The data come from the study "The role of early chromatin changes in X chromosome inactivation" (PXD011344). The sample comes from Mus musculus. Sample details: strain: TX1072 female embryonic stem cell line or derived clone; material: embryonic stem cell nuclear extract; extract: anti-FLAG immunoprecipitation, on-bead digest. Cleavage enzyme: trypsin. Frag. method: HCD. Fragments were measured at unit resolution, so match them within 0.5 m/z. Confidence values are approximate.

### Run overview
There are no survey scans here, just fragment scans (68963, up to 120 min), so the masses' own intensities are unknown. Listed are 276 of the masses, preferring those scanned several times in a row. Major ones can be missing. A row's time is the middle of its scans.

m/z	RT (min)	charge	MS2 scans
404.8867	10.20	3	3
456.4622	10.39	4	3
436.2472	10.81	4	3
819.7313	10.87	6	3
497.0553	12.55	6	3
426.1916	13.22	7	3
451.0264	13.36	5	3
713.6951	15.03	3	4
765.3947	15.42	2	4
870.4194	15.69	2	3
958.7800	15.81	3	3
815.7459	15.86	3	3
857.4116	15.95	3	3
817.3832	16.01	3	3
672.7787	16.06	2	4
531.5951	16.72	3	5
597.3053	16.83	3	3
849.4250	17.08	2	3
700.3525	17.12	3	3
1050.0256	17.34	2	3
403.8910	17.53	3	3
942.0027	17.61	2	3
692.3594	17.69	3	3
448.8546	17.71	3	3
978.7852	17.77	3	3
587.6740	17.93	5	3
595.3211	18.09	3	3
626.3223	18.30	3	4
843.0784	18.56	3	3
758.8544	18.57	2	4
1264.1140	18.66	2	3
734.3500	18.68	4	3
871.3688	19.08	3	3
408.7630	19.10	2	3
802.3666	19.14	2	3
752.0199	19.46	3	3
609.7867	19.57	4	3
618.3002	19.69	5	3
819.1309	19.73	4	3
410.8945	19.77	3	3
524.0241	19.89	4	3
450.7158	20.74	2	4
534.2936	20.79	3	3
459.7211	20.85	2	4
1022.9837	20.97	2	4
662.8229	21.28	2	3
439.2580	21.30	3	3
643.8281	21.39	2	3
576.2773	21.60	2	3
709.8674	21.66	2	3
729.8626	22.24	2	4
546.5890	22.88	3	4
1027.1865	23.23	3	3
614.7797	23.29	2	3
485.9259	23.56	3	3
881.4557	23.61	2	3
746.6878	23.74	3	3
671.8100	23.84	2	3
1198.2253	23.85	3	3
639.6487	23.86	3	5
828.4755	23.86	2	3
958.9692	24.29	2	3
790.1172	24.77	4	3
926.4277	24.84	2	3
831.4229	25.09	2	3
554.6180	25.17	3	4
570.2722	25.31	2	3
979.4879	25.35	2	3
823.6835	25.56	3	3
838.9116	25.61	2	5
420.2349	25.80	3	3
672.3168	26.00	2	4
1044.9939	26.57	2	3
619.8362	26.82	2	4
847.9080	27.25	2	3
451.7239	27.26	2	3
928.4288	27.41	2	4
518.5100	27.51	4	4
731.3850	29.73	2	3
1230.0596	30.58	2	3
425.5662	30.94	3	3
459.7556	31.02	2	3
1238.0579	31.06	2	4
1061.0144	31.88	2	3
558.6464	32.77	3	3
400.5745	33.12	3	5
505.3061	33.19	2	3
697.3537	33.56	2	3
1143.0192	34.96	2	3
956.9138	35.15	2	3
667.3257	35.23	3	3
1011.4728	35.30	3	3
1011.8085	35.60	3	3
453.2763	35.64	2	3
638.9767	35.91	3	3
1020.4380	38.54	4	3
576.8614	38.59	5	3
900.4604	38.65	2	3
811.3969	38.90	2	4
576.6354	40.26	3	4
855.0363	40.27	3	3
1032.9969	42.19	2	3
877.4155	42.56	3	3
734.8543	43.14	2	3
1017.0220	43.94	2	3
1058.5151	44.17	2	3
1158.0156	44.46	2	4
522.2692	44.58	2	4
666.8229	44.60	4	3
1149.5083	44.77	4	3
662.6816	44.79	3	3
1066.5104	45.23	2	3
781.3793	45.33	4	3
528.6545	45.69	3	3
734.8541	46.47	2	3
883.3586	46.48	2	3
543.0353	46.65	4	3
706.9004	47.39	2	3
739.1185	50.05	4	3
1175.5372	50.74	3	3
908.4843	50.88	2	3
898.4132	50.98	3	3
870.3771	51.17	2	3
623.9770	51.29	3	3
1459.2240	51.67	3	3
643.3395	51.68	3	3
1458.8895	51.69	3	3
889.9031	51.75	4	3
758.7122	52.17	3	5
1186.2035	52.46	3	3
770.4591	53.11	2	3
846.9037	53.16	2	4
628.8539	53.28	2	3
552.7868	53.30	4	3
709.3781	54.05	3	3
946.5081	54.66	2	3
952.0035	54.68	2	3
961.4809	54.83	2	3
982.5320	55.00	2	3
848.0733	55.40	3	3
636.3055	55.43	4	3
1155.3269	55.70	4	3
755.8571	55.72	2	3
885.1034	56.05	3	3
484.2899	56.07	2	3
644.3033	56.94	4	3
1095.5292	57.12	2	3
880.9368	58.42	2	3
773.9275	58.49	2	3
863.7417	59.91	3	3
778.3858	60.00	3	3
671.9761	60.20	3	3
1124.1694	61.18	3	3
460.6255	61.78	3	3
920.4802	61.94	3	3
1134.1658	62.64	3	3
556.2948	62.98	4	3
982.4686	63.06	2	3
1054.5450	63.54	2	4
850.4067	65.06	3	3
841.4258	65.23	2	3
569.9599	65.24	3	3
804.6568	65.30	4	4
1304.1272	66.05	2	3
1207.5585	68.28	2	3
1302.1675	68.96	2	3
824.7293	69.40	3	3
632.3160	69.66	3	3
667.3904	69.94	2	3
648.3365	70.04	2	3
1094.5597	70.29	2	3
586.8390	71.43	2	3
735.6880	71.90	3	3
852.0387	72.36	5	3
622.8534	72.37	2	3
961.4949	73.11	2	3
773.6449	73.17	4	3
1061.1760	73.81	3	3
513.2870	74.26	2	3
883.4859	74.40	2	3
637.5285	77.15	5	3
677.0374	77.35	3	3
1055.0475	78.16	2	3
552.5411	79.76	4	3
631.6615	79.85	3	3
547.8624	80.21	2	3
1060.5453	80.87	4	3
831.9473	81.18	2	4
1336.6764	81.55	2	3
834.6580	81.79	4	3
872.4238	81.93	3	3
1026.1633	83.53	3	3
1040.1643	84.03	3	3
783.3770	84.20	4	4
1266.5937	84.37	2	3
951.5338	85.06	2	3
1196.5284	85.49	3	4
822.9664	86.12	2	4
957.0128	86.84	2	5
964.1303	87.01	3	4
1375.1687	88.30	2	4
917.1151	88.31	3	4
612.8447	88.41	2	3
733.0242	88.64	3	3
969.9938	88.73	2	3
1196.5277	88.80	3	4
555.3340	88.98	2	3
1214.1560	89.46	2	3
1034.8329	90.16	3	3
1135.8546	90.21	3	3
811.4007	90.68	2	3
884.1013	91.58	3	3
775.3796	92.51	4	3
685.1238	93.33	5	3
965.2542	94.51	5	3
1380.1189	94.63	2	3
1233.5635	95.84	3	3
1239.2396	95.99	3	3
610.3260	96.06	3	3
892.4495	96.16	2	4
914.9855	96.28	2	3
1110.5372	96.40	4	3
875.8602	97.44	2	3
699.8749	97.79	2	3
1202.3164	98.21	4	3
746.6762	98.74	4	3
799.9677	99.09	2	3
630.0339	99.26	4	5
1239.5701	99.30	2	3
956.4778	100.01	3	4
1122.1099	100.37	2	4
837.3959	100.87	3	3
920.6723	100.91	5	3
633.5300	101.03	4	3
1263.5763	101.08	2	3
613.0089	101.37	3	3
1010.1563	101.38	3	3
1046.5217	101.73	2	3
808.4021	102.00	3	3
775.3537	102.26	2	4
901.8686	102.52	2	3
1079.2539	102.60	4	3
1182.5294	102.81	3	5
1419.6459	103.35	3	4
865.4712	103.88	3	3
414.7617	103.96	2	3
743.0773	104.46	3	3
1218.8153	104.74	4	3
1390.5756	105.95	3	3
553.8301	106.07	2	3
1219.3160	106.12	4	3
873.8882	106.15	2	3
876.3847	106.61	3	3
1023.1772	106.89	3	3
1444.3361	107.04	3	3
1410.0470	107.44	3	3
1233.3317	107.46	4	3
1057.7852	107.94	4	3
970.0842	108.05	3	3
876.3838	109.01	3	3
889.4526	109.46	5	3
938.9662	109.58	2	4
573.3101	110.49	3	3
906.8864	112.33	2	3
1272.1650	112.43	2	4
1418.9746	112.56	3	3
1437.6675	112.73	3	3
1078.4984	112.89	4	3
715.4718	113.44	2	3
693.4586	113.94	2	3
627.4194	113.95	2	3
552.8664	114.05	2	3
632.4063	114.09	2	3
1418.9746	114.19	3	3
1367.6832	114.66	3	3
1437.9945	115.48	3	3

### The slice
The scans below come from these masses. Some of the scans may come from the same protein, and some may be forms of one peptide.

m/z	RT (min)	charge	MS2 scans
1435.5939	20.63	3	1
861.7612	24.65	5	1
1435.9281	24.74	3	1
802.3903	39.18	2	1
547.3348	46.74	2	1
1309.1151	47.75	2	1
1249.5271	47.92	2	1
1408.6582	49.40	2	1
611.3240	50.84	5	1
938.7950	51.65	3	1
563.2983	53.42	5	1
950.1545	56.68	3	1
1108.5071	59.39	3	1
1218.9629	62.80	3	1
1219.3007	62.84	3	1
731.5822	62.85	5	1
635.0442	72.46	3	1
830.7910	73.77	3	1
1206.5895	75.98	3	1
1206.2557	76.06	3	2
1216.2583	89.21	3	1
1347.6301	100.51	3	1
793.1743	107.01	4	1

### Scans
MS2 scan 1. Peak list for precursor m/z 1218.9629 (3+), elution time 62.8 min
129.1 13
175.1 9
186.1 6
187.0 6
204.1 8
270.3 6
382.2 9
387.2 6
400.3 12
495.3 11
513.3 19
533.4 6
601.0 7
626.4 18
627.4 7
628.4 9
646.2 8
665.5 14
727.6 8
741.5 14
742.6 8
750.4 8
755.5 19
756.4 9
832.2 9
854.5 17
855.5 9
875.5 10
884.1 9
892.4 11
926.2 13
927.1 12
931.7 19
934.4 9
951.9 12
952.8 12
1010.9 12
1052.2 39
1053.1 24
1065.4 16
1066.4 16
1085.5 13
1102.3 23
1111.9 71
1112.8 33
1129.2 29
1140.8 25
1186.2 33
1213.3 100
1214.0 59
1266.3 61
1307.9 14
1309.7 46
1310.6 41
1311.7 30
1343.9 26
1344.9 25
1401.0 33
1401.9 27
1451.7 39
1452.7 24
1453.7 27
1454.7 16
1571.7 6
What it could be:
  VGDKLLEVN[+0.9840]GVALQDAEHHEAVEALRGAGAAVQMR 65%
  VGDKLLEVNGVALQ[+0.9840]DAEHHEAVEALRGAGAAVQMR 10%
  VGDKLLEVNGVALQDAEHHEAVEALRGAGAAVQMR with an M+1 precursor 5%
Fragments explained for the leading candidate:
175.1	y1
533.4	y4
601.0	y12++
665.5	y13++
750.4	y15++
1052.2	y20++
1343.9	y26++
1401.0	y27++
1010.9	y29+++
1571.7	y30++
1186.2	y34+++
400.3	b4
513.3	b5
626.4	b6
755.5	b7
854.5	b8
1309.7	b13
382.2	b4-H2O
495.3	b5-H2O
129.1	a2
727.6	a7
951.9	y18++ or b27+++
1213.3	p-H2O+++
627.4	b6 isotope
756.4	b7 isotope
855.5	b8 isotope
1310.6	b13 isotope

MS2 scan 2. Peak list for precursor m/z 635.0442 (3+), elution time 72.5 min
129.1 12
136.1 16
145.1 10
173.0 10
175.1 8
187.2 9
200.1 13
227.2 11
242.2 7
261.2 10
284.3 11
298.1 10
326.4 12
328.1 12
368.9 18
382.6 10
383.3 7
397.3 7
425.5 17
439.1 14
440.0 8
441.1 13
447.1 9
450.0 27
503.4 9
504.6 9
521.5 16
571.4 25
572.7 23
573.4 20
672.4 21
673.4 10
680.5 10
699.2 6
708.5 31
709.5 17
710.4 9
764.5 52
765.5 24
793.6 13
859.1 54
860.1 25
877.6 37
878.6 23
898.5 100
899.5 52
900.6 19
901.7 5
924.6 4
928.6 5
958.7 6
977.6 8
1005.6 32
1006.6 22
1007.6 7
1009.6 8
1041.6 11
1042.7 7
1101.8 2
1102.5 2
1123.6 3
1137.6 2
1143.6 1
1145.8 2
What it could be:
  GGGLRLPLLQPETPVSLR 99%
Peaks accounted for:
175.1	y1
571.4	y5
672.4	y6
898.5	y8
450.0	y8++
326.4	b7++
764.5	b8
877.6	b9
1005.6	b10
503.4	b10++
1009.6	y9-NH3
977.6	a10
673.4	y6 isotope
765.5	b8 isotope
878.6	b9 isotope
899.5	y8 isotope
1006.6	b10 isotope

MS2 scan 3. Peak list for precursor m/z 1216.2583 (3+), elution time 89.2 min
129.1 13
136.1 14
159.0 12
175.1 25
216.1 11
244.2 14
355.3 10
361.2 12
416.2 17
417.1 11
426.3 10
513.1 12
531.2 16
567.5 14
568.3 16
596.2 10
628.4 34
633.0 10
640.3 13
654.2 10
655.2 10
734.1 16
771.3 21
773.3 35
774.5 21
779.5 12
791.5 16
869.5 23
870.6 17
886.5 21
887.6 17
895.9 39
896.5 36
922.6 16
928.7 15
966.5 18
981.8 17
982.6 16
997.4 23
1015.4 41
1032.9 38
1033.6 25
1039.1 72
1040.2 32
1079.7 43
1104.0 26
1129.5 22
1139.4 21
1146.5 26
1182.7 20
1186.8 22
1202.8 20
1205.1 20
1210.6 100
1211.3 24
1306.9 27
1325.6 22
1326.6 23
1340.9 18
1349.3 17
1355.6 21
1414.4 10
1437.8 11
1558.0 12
What it could be:
  SYIDRDSEYLLQENEPNLSLDQ[+0.9840]HLLEDLQR 25%
  SYIDRDSEYLLQEN[+0.9840]EPNLSLDQHLLEDLQR 15%
  SYIDRDSEYLLQENEPNLSLDQHLLEDLQR with an M+1 precursor 15%
  SYIDRDSEYLLQENEPN[+0.9840]LSLDQHLLEDLQR 15%
Fragments explained for the leading candidate:
175.1	y1
416.2	y3
531.2	y4
773.3	y6
886.5	y7
896.5	y15++
1146.5	y19++
1129.5	b9
1355.6	b11
928.7	b15++
1437.8	b24++
869.5	y7-NH3
966.5	b8 or y24+++
1210.6	p-H2O+++
136.1	Imm-Y

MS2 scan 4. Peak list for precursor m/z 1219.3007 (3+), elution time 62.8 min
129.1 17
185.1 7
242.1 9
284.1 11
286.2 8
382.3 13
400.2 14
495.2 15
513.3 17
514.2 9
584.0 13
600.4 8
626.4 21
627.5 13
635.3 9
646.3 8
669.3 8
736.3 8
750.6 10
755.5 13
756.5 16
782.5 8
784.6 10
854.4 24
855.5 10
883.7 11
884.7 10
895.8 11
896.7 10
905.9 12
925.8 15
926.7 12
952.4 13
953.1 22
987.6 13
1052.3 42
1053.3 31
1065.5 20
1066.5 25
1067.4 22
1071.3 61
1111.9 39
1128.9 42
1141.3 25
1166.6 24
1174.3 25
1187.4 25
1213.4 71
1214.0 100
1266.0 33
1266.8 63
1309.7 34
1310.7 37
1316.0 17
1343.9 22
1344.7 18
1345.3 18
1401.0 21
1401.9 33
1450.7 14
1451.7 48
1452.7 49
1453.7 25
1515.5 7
What it could be:
  VGDKLLEVN[+0.9840]GVALQDAEHHEAVEALRGAGAAVQMR with an M+1 precursor 50%
  VGDKLLEVNGVALQDAEHHEAVEALRGAGAAVQMR with an M+2 precursor 25%
  VGDKLLEVNGVALQDAEHHEAVEALRGAGAAVQ[+0.9840]MR with an M+1 precursor 10%
Deamidation and a 13C precursor both add about 1 Da.
Fragments explained for the leading candidate:
750.6	y15++
883.7	y17++
635.3	y18+++
1052.3	y20++
1266.0	y24++
1343.9	y26++
1401.0	y27++
1450.7	y28++
1515.5	y29++
1128.9	y32+++
400.2	b4
513.3	b5
626.4	b6
755.5	b7
854.4	b8
1309.7	b13
382.3	b4-H2O
495.2	b5-H2O
129.1	a2
952.4	b9-NH3 or y18++
855.5	b8 isotope

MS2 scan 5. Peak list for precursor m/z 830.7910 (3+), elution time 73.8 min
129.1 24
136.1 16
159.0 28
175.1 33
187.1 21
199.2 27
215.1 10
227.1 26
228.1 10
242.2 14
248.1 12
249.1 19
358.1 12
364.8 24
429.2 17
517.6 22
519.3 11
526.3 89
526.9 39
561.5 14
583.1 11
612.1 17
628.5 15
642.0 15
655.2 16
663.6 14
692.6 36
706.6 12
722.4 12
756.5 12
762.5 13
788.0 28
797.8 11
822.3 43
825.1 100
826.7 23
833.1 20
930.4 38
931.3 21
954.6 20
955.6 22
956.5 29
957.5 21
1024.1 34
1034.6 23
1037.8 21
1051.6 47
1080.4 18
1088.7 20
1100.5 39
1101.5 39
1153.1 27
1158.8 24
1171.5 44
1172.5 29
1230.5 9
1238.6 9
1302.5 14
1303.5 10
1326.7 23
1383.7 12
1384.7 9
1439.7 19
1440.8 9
What it could be:
  ELWLDRNQLSALPPELGNLRR 90%
Peaks accounted for:
175.1	y1
364.8	y6++
954.6	y8
1051.6	y9
526.3	y9++
583.1	y10++
612.1	y16+++
788.0	y20+++
429.2	b3
628.5	b10++
1326.7	b11
1439.7	b12
1024.1	b18++
1158.8	b20++
1034.6	y9-NH3
215.1	a2 or b3++
825.1	p-H2O+++
159.0	Imm-W
1440.8	b12 isotope

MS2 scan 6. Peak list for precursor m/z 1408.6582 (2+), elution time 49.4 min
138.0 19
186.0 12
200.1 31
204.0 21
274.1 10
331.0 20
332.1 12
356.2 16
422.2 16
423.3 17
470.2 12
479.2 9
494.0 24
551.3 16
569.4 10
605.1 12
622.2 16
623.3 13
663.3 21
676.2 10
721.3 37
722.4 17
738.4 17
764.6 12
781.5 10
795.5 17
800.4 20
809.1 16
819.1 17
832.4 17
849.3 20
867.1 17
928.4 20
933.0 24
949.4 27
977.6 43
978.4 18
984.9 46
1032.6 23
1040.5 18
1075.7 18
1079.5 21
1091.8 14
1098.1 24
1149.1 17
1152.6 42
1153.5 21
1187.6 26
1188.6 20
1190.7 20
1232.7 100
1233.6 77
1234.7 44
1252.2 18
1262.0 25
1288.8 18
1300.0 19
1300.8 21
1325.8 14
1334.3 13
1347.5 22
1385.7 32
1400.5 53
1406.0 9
What it could be:
  AQMYQVQVNQGPSPGMGDQHLQFQK 90%
Peaks accounted for:
422.2	y3
663.3	y5
800.4	y6
928.4	y7
1385.7	y12
984.9	y18++
1098.1	y20++
200.1	b2
331.0	b3
622.2	b5
721.3	b6
849.3	b7
1190.7	b10
832.4	b7-NH3
1400.5	p-NH3++
722.4	b6 isotope

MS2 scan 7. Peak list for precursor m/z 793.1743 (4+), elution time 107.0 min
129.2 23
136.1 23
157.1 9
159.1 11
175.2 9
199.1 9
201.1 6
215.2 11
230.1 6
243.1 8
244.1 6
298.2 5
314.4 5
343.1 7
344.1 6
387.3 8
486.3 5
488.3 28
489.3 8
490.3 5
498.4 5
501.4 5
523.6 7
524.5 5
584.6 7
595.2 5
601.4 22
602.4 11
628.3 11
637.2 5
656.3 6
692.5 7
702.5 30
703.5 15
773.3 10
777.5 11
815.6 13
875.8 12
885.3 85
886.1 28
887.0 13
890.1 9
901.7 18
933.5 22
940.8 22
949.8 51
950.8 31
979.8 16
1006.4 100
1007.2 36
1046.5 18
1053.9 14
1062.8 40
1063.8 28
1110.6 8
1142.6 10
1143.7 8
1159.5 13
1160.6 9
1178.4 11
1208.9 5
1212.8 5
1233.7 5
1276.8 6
What it could be:
  GVSFDQANNLLIEPARIEEEELTLTIVR 90%
Peaks accounted for:
175.2	y1
387.3	y3
488.3	y4
601.4	y5
702.5	y6
815.6	y7
885.3	y15++
949.8	y16++
1006.4	y17++
1062.8	y18++
157.1	b2
244.1	b3
933.5	b9
1046.5	b10
1159.5	b11
1178.4	b21++
940.8	y16-H2O++
1053.9	y18-H2O++
1142.6	b11-NH3
129.2	a2
489.3	y4 isotope
602.4	y5 isotope
703.5	y6 isotope
1143.7	b11-NH3 isotope
1160.6	b11 isotope

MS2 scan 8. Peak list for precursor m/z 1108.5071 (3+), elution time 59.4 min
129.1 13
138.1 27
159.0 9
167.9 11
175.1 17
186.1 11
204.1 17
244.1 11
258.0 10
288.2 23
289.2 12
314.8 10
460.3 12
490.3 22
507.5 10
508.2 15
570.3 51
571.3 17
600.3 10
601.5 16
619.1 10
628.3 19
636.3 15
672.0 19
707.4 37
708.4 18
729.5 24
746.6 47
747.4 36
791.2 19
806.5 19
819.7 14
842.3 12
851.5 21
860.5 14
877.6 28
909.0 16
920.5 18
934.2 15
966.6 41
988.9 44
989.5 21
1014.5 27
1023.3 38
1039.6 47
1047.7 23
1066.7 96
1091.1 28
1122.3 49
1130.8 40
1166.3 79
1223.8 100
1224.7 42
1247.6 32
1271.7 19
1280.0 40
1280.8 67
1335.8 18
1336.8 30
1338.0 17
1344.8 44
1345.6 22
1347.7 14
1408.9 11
What it could be:
  GTFSDQELDAQSLDDEDDSLQHAVHPALNR 99%
Peaks accounted for:
175.1	y1
570.3	y5
707.4	y6
806.5	y7
877.6	y8
1014.5	y9
628.3	y11++
672.0	y12++
729.5	y13++
851.5	y15++
909.0	y16++
966.6	y17++
1023.3	y18++
1066.7	y19++
1130.8	y20++
1166.3	y21++
1280.0	y23++
1344.8	y24++
1408.9	y25++
159.0	b2
508.2	b5
636.3	b6
934.2	b17++
1335.8	y24-H2O++
288.2	b3-H2O
490.3	b5-H2O
619.1	b6-NH3
747.4	b7-H2O
860.5	y8-NH3 or b8-H2O
1223.8	y22++ or b22++
571.3	y5 isotope
708.4	y6 isotope

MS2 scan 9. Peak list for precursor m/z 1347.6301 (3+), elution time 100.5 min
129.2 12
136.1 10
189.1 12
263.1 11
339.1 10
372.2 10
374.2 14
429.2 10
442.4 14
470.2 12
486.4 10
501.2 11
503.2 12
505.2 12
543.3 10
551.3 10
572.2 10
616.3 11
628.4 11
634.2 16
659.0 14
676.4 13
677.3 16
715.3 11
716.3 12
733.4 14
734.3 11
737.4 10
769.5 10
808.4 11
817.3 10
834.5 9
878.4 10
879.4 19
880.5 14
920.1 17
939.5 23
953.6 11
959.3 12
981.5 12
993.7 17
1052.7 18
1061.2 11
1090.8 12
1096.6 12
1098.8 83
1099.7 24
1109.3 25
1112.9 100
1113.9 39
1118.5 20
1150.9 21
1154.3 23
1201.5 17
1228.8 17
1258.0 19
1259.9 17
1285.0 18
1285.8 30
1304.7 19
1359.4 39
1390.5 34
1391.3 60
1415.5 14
What it could be:
  TSGQMEVYDAELFNMQPLFADDAIEREPPLENQNK with an M+1 precursor 75%
  TSGQMEVYDAELFNMQ[+0.9840]PLFADDAIEREPPLENQNK 10%
Fragments explained for the leading candidate:
503.2	y4
939.5	y8
470.2	y8++
677.3	y11++
920.1	y16++
993.7	y17++
1098.8	y19++
1415.5	y24++
189.1	b2
374.2	b4
505.2	b5
634.2	b6
733.4	b7
129.2	y1-H2O
372.2	y3-NH3
616.3	b6-H2O
715.3	b7-H2O
716.3	b7-NH3
878.4	b8-H2O
879.4	b8-NH3
769.5	y13++ or y20-H2O+++
1285.0	y22++ or y33+++
136.1	Imm-Y

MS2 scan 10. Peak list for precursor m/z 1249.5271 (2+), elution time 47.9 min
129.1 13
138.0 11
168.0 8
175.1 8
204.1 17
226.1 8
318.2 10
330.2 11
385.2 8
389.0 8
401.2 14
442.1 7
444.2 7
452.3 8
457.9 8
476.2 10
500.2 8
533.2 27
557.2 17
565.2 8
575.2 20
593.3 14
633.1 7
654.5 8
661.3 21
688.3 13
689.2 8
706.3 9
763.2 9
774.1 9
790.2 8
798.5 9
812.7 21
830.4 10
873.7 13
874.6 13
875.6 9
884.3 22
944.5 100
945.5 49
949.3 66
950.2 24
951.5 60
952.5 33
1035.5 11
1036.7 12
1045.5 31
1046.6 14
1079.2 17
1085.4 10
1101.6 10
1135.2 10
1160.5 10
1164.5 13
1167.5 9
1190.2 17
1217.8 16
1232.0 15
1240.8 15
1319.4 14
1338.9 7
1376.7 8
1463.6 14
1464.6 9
What it could be:
  STDCSVLDDVSESDTPGEQSQNGK 99%
Peaks accounted for:
204.1	y2
318.2	y3
533.2	y5
661.3	y6
944.5	y9
1045.5	y10
1160.5	y11
1376.7	y13
1463.6	y14
593.3	b6
706.3	b7
1035.5	b10
129.1	y1-H2O
389.0	b4-H2O
476.2	b5-H2O
575.2	b6-H2O
688.3	b7-H2O
565.2	a6
830.4	y8-NH3 or y16-H2O++
1240.8	p-H2O++
945.5	y9 isotope
1464.6	y14 isotope

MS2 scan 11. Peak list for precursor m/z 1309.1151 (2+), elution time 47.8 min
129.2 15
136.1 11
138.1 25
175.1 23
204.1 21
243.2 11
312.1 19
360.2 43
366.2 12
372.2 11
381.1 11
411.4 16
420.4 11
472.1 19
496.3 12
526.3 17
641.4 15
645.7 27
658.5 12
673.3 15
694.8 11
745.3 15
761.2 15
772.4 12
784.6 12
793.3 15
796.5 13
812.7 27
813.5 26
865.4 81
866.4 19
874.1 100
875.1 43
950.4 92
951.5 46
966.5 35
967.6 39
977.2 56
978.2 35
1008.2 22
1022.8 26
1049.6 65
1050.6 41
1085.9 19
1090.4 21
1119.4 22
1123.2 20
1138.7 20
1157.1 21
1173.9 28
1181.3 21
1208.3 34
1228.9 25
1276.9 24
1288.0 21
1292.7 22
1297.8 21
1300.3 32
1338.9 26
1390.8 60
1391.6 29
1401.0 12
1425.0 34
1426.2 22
What it could be:
  TSNLQNMQYFPNNVTPNQDVHR 90%
Peaks accounted for:
175.1	y1
312.1	y2
411.4	y3
865.4	y7
966.5	y8
1390.8	y12
658.5	b6
641.4	b6-NH3
772.4	b7-NH3
526.3	y4 or b5-H2O
1300.3	p-H2O++
136.1	Imm-Y
866.4	y7 isotope
1391.6	y12 isotope

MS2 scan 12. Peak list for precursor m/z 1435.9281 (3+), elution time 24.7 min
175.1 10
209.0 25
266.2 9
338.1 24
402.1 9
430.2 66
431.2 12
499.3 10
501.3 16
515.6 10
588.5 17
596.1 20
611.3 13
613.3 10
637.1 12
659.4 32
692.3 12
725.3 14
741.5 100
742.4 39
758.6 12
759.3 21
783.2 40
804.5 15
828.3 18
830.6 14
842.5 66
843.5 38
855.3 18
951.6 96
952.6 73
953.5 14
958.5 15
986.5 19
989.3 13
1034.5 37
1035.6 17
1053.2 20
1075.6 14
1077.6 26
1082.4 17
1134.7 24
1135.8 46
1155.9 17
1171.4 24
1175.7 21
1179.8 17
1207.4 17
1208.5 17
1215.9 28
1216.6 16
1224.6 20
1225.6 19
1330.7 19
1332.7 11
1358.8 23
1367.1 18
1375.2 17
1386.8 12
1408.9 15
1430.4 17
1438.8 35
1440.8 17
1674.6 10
What it could be:
  AHEEEEEEEEENRDEEEGEATTEEDDKEEAVASAPSVK with an M+1 precursor 35%
Peaks accounted for:
430.2	y4
501.3	y5
588.5	y6
659.4	y7
958.5	y10
1330.7	y13
989.3	y19++
1082.4	y21++
209.0	b2
338.1	b3
596.1	b5
725.3	b6
1430.4	b24++
1155.9	b19-H2O++
758.6	y8 or y22-H2O+++
431.2	y4 isotope

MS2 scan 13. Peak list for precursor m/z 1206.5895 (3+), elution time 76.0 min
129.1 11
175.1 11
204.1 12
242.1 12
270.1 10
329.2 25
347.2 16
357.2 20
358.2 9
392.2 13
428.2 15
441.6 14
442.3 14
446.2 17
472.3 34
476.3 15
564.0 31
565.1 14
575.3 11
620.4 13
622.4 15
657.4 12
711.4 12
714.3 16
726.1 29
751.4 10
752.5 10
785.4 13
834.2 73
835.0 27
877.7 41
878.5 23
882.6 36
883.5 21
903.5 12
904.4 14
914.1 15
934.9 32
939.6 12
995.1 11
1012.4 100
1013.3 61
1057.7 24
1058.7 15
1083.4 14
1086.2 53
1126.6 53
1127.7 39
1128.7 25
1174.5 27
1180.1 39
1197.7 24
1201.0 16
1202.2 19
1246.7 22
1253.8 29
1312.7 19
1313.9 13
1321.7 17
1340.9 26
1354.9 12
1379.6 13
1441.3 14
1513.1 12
What it could be: no reliable match

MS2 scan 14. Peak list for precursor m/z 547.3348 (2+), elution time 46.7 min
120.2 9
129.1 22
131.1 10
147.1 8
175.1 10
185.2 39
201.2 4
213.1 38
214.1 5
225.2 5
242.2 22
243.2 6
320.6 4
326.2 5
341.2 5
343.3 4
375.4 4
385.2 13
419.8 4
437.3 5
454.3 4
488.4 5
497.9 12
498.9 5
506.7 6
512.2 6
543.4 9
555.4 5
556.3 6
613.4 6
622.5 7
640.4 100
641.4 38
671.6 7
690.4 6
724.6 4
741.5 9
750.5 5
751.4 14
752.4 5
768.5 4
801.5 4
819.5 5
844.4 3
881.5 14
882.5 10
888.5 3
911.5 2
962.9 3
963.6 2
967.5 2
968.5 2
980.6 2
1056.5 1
What it could be:
  LVLQPPLEGK 99%
Peaks accounted for:
147.1	y1
543.4	y5
640.4	y6
320.6	y6++
768.5	y7
881.5	y8
980.6	y9
213.1	b2
326.2	b3
454.3	b4
129.1	y1-H2O
622.5	y6-H2O
750.5	y7-H2O
751.4	y7-NH3
963.6	y9-NH3
437.3	b4-NH3
185.2	a2
641.4	y6 isotope
752.4	y7-NH3 isotope

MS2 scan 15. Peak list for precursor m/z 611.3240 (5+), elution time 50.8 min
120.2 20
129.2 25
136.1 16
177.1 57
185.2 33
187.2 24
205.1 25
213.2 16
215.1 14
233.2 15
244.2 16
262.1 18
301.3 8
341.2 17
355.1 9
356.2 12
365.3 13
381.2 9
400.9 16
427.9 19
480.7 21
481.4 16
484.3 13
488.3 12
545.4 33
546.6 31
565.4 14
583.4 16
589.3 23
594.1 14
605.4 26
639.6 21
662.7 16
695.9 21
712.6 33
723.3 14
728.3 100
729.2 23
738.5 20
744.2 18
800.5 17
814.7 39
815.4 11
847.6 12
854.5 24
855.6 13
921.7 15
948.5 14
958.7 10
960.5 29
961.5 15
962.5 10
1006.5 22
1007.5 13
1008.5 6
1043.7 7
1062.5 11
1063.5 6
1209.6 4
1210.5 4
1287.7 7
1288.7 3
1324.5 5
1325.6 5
What it could be:
  QTQGSVQAAPGWIELKAPNLHEALHQTK 90%
Peaks accounted for:
1287.7	y11
744.2	y13++
921.7	y16++
695.9	y18+++
728.3	y19+++
301.3	b6++
400.9	b8++
1324.5	b13
129.2	y1-H2O
341.2	b3-NH3
484.3	b5-H2O
583.4	b6-H2O
800.5	y14++ or b8
1288.7	y11 isotope
1325.6	b13 isotope

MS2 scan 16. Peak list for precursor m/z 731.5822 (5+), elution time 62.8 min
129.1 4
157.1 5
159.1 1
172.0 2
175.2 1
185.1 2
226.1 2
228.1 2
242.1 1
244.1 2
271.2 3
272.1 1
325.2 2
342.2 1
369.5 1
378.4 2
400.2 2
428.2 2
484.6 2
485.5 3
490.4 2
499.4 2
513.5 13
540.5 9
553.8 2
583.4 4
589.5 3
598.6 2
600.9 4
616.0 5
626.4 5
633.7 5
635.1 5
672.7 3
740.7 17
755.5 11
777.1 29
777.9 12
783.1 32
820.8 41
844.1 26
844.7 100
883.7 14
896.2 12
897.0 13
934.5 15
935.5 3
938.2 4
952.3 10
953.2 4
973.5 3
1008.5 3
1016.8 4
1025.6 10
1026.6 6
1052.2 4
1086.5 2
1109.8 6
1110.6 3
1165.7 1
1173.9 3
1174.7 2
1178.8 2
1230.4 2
What it could be:
  VGDKLLEVNGVALQDAEHHEAVEALRGAGAAVQMR 99%
Peaks accounted for:
175.2	y1
600.9	y12++
883.7	y17++
952.3	y18++
1052.2	y20++
1109.8	y21++
783.1	y22+++
820.8	y23+++
844.1	y24+++
896.2	y26+++
934.5	y27+++
400.2	b4
626.4	b6
755.5	b7
1025.6	b10
1008.5	b10-NH3
129.1	a2
513.5	b10++ or b5
1026.6	b10 isotope

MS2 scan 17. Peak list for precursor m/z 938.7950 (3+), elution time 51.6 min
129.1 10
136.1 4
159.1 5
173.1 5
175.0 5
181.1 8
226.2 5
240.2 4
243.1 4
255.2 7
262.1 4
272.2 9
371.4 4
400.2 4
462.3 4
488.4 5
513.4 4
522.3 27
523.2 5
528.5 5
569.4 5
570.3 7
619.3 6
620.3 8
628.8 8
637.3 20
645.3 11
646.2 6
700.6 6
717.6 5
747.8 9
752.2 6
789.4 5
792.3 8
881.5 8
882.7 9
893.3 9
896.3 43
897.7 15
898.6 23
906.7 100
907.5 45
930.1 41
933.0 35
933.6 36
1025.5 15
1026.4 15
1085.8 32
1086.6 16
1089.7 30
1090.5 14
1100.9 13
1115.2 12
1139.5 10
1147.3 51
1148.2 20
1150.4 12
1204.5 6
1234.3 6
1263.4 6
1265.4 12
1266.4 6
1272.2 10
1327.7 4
What it could be:
  ERMVEPENAVTITPLRPEDDYSPR 99%
Peaks accounted for:
175.0	y1
272.2	y2
522.3	y4
637.3	y5
752.2	y6
881.5	y7
1085.8	y19++
1150.4	y20++
1265.4	y22++
645.3	b5
628.8	b11++
1089.7	b19++
1147.3	b20++
1272.2	b22++
255.2	y2-NH3
619.3	y5-H2O
1327.7	y11-NH3
906.7	y16-H2O++
400.2	b3-NH3
933.0	p-H2O+++
136.1	Imm-Y
523.2	y4 isotope
646.2	b5 isotope

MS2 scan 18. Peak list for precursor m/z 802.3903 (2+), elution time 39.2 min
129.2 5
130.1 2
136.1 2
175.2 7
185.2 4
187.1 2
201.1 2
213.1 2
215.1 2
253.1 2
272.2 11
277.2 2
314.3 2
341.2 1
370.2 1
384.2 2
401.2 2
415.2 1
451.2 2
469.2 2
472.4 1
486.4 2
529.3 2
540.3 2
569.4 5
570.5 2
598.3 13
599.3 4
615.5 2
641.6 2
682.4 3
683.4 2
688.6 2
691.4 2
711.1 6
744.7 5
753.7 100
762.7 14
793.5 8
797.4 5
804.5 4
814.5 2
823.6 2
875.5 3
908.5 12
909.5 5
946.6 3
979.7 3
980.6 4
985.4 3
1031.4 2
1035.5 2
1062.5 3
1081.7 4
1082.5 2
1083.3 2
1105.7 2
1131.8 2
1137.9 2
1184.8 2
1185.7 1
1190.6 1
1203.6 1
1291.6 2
What it could be:
  LRMQS[+79.9663]PELPAPER 98%
Peaks accounted for:
175.2	y1
569.4	y5
682.4	y6
908.5	y8
529.3	b4
1035.5	b8
598.3	b5-H3PO4
753.7	p-H3PO4++
570.5	y5 isotope
599.3	b5-H3PO4 isotope
909.5	y8 isotope

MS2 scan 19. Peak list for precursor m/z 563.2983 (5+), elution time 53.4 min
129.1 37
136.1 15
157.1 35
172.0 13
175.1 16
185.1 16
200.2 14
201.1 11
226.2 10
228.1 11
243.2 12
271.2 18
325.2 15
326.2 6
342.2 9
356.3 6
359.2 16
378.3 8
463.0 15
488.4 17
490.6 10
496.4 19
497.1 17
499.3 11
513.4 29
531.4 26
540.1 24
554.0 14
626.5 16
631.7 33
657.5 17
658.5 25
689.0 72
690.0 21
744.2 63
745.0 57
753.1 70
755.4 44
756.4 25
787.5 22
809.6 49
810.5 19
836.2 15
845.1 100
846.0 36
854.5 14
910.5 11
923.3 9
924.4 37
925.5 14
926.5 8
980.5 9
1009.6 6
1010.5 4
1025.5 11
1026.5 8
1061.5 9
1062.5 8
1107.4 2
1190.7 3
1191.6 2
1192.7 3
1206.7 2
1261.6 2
Relative to scan 16, this peptide measures about 841.42 Da lighter. Recurring here: that scan's b6, b7, b10 and y1. Shifted by that mass, divided by the ion's charge: scan 16's y17++ to 463.0 (y8++ here), y18++ to 531.4 (y9++ here), y20++ to 631.7 (y11++ here), y21++ to 689.0 (y12++ here), y23+++ to 540.1 (y14+++ here).
What it could be:
  VGDKLLEVNGVALQDAEHHEAVEALR 99%
Peaks accounted for:
175.1	y1
359.2	y3
488.4	y4
658.5	y6
787.5	y7
924.4	y8
463.0	y8++
1061.5	y9
531.4	y9++
1190.7	y10
1261.6	y11
631.7	y11++
689.0	y12++
753.1	y13++
809.6	y14++
540.1	y14+++
845.1	y15++
923.3	y17++
980.5	y18++
157.1	b2
626.5	b6
755.4	b7
378.3	b7++
854.5	b8
1025.5	b10
271.2	y2-NH3
342.2	y3-NH3
129.1	a2
513.4	b5 or b10++
756.4	b7 isotope
925.5	y8 isotope
1026.5	b10 isotope
1062.5	y9 isotope
1191.6	y10 isotope

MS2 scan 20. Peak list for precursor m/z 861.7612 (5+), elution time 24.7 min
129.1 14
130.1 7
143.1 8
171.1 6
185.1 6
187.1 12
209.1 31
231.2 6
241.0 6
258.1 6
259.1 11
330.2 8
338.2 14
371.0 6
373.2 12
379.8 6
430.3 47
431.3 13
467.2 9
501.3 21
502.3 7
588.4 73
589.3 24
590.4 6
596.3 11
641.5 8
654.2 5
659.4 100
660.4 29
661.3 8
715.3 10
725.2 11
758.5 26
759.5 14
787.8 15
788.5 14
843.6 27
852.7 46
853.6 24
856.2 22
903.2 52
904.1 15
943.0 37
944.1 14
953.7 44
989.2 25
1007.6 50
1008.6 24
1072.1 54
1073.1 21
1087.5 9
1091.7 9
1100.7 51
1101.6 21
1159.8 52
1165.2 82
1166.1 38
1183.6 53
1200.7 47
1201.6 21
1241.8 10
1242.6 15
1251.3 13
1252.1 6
What it could be:
  AHEEEEEEEEENRDEEEGEATTEEDDKEEAVASAPSVK 99%
Peaks accounted for:
430.3	y4
501.3	y5
588.4	y6
659.4	y7
330.2	y7++
758.5	y8
379.8	y8++
1087.5	y11
852.7	y16++
903.2	y17++
989.2	y19++
209.1	b2
338.2	b3
467.2	b4
596.3	b5
725.2	b6
943.0	b15++
1007.6	b16++
1072.1	b17++
1100.7	b18++
1165.2	b19++
1200.7	b20++
1251.3	b21++
1159.8	b29+++
1183.6	b30+++
129.1	y1-H2O
953.7	y18++ or b24+++
431.3	y4 isotope
502.3	y5 isotope
589.3	y6 isotope
660.4	y7 isotope
759.5	y8 isotope

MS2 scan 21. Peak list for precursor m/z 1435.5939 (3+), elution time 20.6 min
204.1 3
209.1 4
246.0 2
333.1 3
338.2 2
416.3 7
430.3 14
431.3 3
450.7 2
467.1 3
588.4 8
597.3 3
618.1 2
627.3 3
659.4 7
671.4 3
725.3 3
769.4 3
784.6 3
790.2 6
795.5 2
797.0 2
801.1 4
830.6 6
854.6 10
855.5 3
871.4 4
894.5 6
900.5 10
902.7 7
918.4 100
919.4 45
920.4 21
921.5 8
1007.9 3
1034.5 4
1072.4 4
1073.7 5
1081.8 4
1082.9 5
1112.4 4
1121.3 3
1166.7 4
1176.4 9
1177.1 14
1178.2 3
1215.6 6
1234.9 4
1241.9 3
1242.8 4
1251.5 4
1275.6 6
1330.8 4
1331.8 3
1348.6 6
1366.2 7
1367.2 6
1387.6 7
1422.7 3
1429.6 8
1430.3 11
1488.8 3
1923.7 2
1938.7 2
Same neutral mass as scan 20, in a different charge state, but 4 min earlier. Shared peaks include scan 20's b2, b3, b4, b6, y4, y6 and y7.
What it could be:
  AHEEEEEEEEENRDEEEGEATTEEDDKEEAVASAPSVK 99%
Peaks accounted for:
333.1	y3
430.3	y4
588.4	y6
659.4	y7
1215.6	y12
1330.8	y13
1275.6	y24++
209.1	b2
338.2	b3
467.1	b4
725.3	b6
1112.4	b9
1429.6	p-H2O+++
431.3	y4 isotope
1331.8	y13 isotope

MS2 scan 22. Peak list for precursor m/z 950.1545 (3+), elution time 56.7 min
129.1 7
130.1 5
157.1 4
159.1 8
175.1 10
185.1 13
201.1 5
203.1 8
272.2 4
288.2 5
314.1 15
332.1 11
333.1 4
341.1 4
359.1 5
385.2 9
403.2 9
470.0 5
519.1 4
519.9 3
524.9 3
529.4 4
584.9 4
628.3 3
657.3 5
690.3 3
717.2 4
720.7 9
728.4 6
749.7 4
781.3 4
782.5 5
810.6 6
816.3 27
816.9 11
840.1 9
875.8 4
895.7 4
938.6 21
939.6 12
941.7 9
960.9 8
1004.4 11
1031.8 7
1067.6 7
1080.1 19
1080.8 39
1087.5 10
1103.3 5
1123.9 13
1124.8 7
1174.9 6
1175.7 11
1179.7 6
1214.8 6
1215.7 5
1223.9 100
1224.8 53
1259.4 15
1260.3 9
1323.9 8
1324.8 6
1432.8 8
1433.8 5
What it could be:
  TTEAPCSPGSQQTKPGVIQPLAQAWPR 99%
Peaks accounted for:
175.1	y1
272.2	y2
529.4	y4
657.3	y5
728.4	y6
938.6	y8
470.0	y8++
1179.7	y10
1432.8	y13
717.2	y13++
895.7	y16++
1031.8	y19++
1080.1	y20++
720.7	y20+++
1123.9	y21++
1223.9	y23++
1259.4	y24++
840.1	y24+++
1323.9	y25++
203.1	b2
332.1	b3
403.2	b4
690.3	b7
1004.4	b20++
157.1	y1-H2O
185.1	b2-H2O
314.1	b3-H2O
385.2	b4-H2O
1087.5	b22-H2O++
816.3	a9 or y23+++
159.1	Imm-W
939.6	y8 isotope
1433.8	y13 isotope

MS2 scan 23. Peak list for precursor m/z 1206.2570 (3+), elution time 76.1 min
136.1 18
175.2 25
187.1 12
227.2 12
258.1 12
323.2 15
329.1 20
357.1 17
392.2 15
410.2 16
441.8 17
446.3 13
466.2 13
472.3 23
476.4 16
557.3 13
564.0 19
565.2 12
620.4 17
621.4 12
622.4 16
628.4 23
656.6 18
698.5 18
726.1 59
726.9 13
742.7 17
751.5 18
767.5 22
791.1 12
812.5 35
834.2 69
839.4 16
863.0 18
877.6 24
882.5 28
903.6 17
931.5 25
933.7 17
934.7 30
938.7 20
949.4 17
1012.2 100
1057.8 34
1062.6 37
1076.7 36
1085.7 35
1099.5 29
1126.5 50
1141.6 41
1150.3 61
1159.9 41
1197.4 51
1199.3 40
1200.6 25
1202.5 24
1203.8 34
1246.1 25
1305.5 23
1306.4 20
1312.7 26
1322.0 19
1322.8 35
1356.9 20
What it could be:
  VSTSAFGSSNSSFSTFPTASPGSLGEPFPANKPSLR 90%
Peaks accounted for:
175.2	y1
472.3	y4
882.5	y8
441.8	y8++
1126.5	y10
564.0	y10++
628.4	y11++
1312.7	y12
834.2	y16++
877.6	y17++
1012.2	y20++
1085.7	y21++
187.1	b2
446.3	b5
1246.1	b26++
767.5	y7-H2O
357.1	b4-H2O or y3-H2O
1200.6	p-H2O+++

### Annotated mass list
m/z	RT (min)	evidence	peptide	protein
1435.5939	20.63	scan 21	AHEEEEEEEEENRDEEEGEATTEEDDKEEAVASAPSVK	Scrib
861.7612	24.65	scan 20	AHEEEEEEEEENRDEEEGEATTEEDDKEEAVASAPSVK	Scrib
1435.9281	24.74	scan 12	AHEEEEEEEEENRDEEEGEATTEEDDKEEAVASAPSVK with an M+1 precursor (only a guess)	Scrib, if the peptide is right
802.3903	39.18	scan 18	LRMQS[+79.9663]PELPAPER	Scrib
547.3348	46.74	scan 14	LVLQPPLEGK	Tet2
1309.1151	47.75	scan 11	TSNLQNMQYFPNNVTPNQDVHR	Tet2
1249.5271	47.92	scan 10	STDCSVLDDVSESDTPGEQSQNGK	Tet2
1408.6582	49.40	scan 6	AQMYQVQVNQGPSPGMGDQHLQFQK	Tet2
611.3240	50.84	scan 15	QTQGSVQAAPGWIELKAPNLHEALHQTK	Tet2
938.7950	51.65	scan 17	ERMVEPENAVTITPLRPEDDYSPR	Scrib
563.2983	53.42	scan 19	VGDKLLEVNGVALQDAEHHEAVEALR	Scrib
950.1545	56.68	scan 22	TTEAPCSPGSQQTKPGVIQPLAQAWPR	Scrib
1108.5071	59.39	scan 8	GTFSDQELDAQSLDDEDDSLQHAVHPALNR	Slain2
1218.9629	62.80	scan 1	VGDKLLEVN[+0.9840]GVALQDAEHHEAVEALRGAGAAVQMR (modification uncertain)	Scrib
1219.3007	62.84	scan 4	VGDKLLEVN[+0.9840]GVALQDAEHHEAVEALRGAGAAVQMR with an M+1 precursor (uncertain)	Scrib
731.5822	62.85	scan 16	VGDKLLEVNGVALQDAEHHEAVEALRGAGAAVQMR	Scrib
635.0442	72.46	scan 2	GGGLRLPLLQPETPVSLR	Scrib
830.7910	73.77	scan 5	ELWLDRNQLSALPPELGNLRR	Scrib
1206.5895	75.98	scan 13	unknown	-
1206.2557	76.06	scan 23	VSTSAFGSSNSSFSTFPTASPGSLGEPFPANKPSLR	Mcm3ap
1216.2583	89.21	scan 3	SYIDRDSEYLLQENEPNLSLDQ[+0.9840]HLLEDLQR (only a guess)	Dhx36, if the peptide is right
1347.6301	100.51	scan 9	TSGQMEVYDAELFNMQPLFADDAIEREPPLENQNK with an M+1 precursor (modification uncertain)	a variant or close relative of Polr1e
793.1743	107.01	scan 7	GVSFDQANNLLIEPARIEEEELTLTIVR	Scrib

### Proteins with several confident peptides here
- Scans 1, 2, 4, 5, 7, 16, 17, 18, 19, 20, 21 and 22: 9 peptides of Protein scribble homolog (Scrib, Q80U72). These scans cover residues 201-221, 654-719, 762-796, 800-823, 827-844, 1278-1304 and 1481-1493 of its 1665 residues. Scan 12 may belong here too.
- Scans 6, 10, 11, 14 and 15: 5 peptides of Methylcytosine dioxygenase TET2 (Tet2, Q4JK59). These scans cover residues 392-401, 513-540, 591-615, 807-828 and 1024-1047 of its 1912 residues.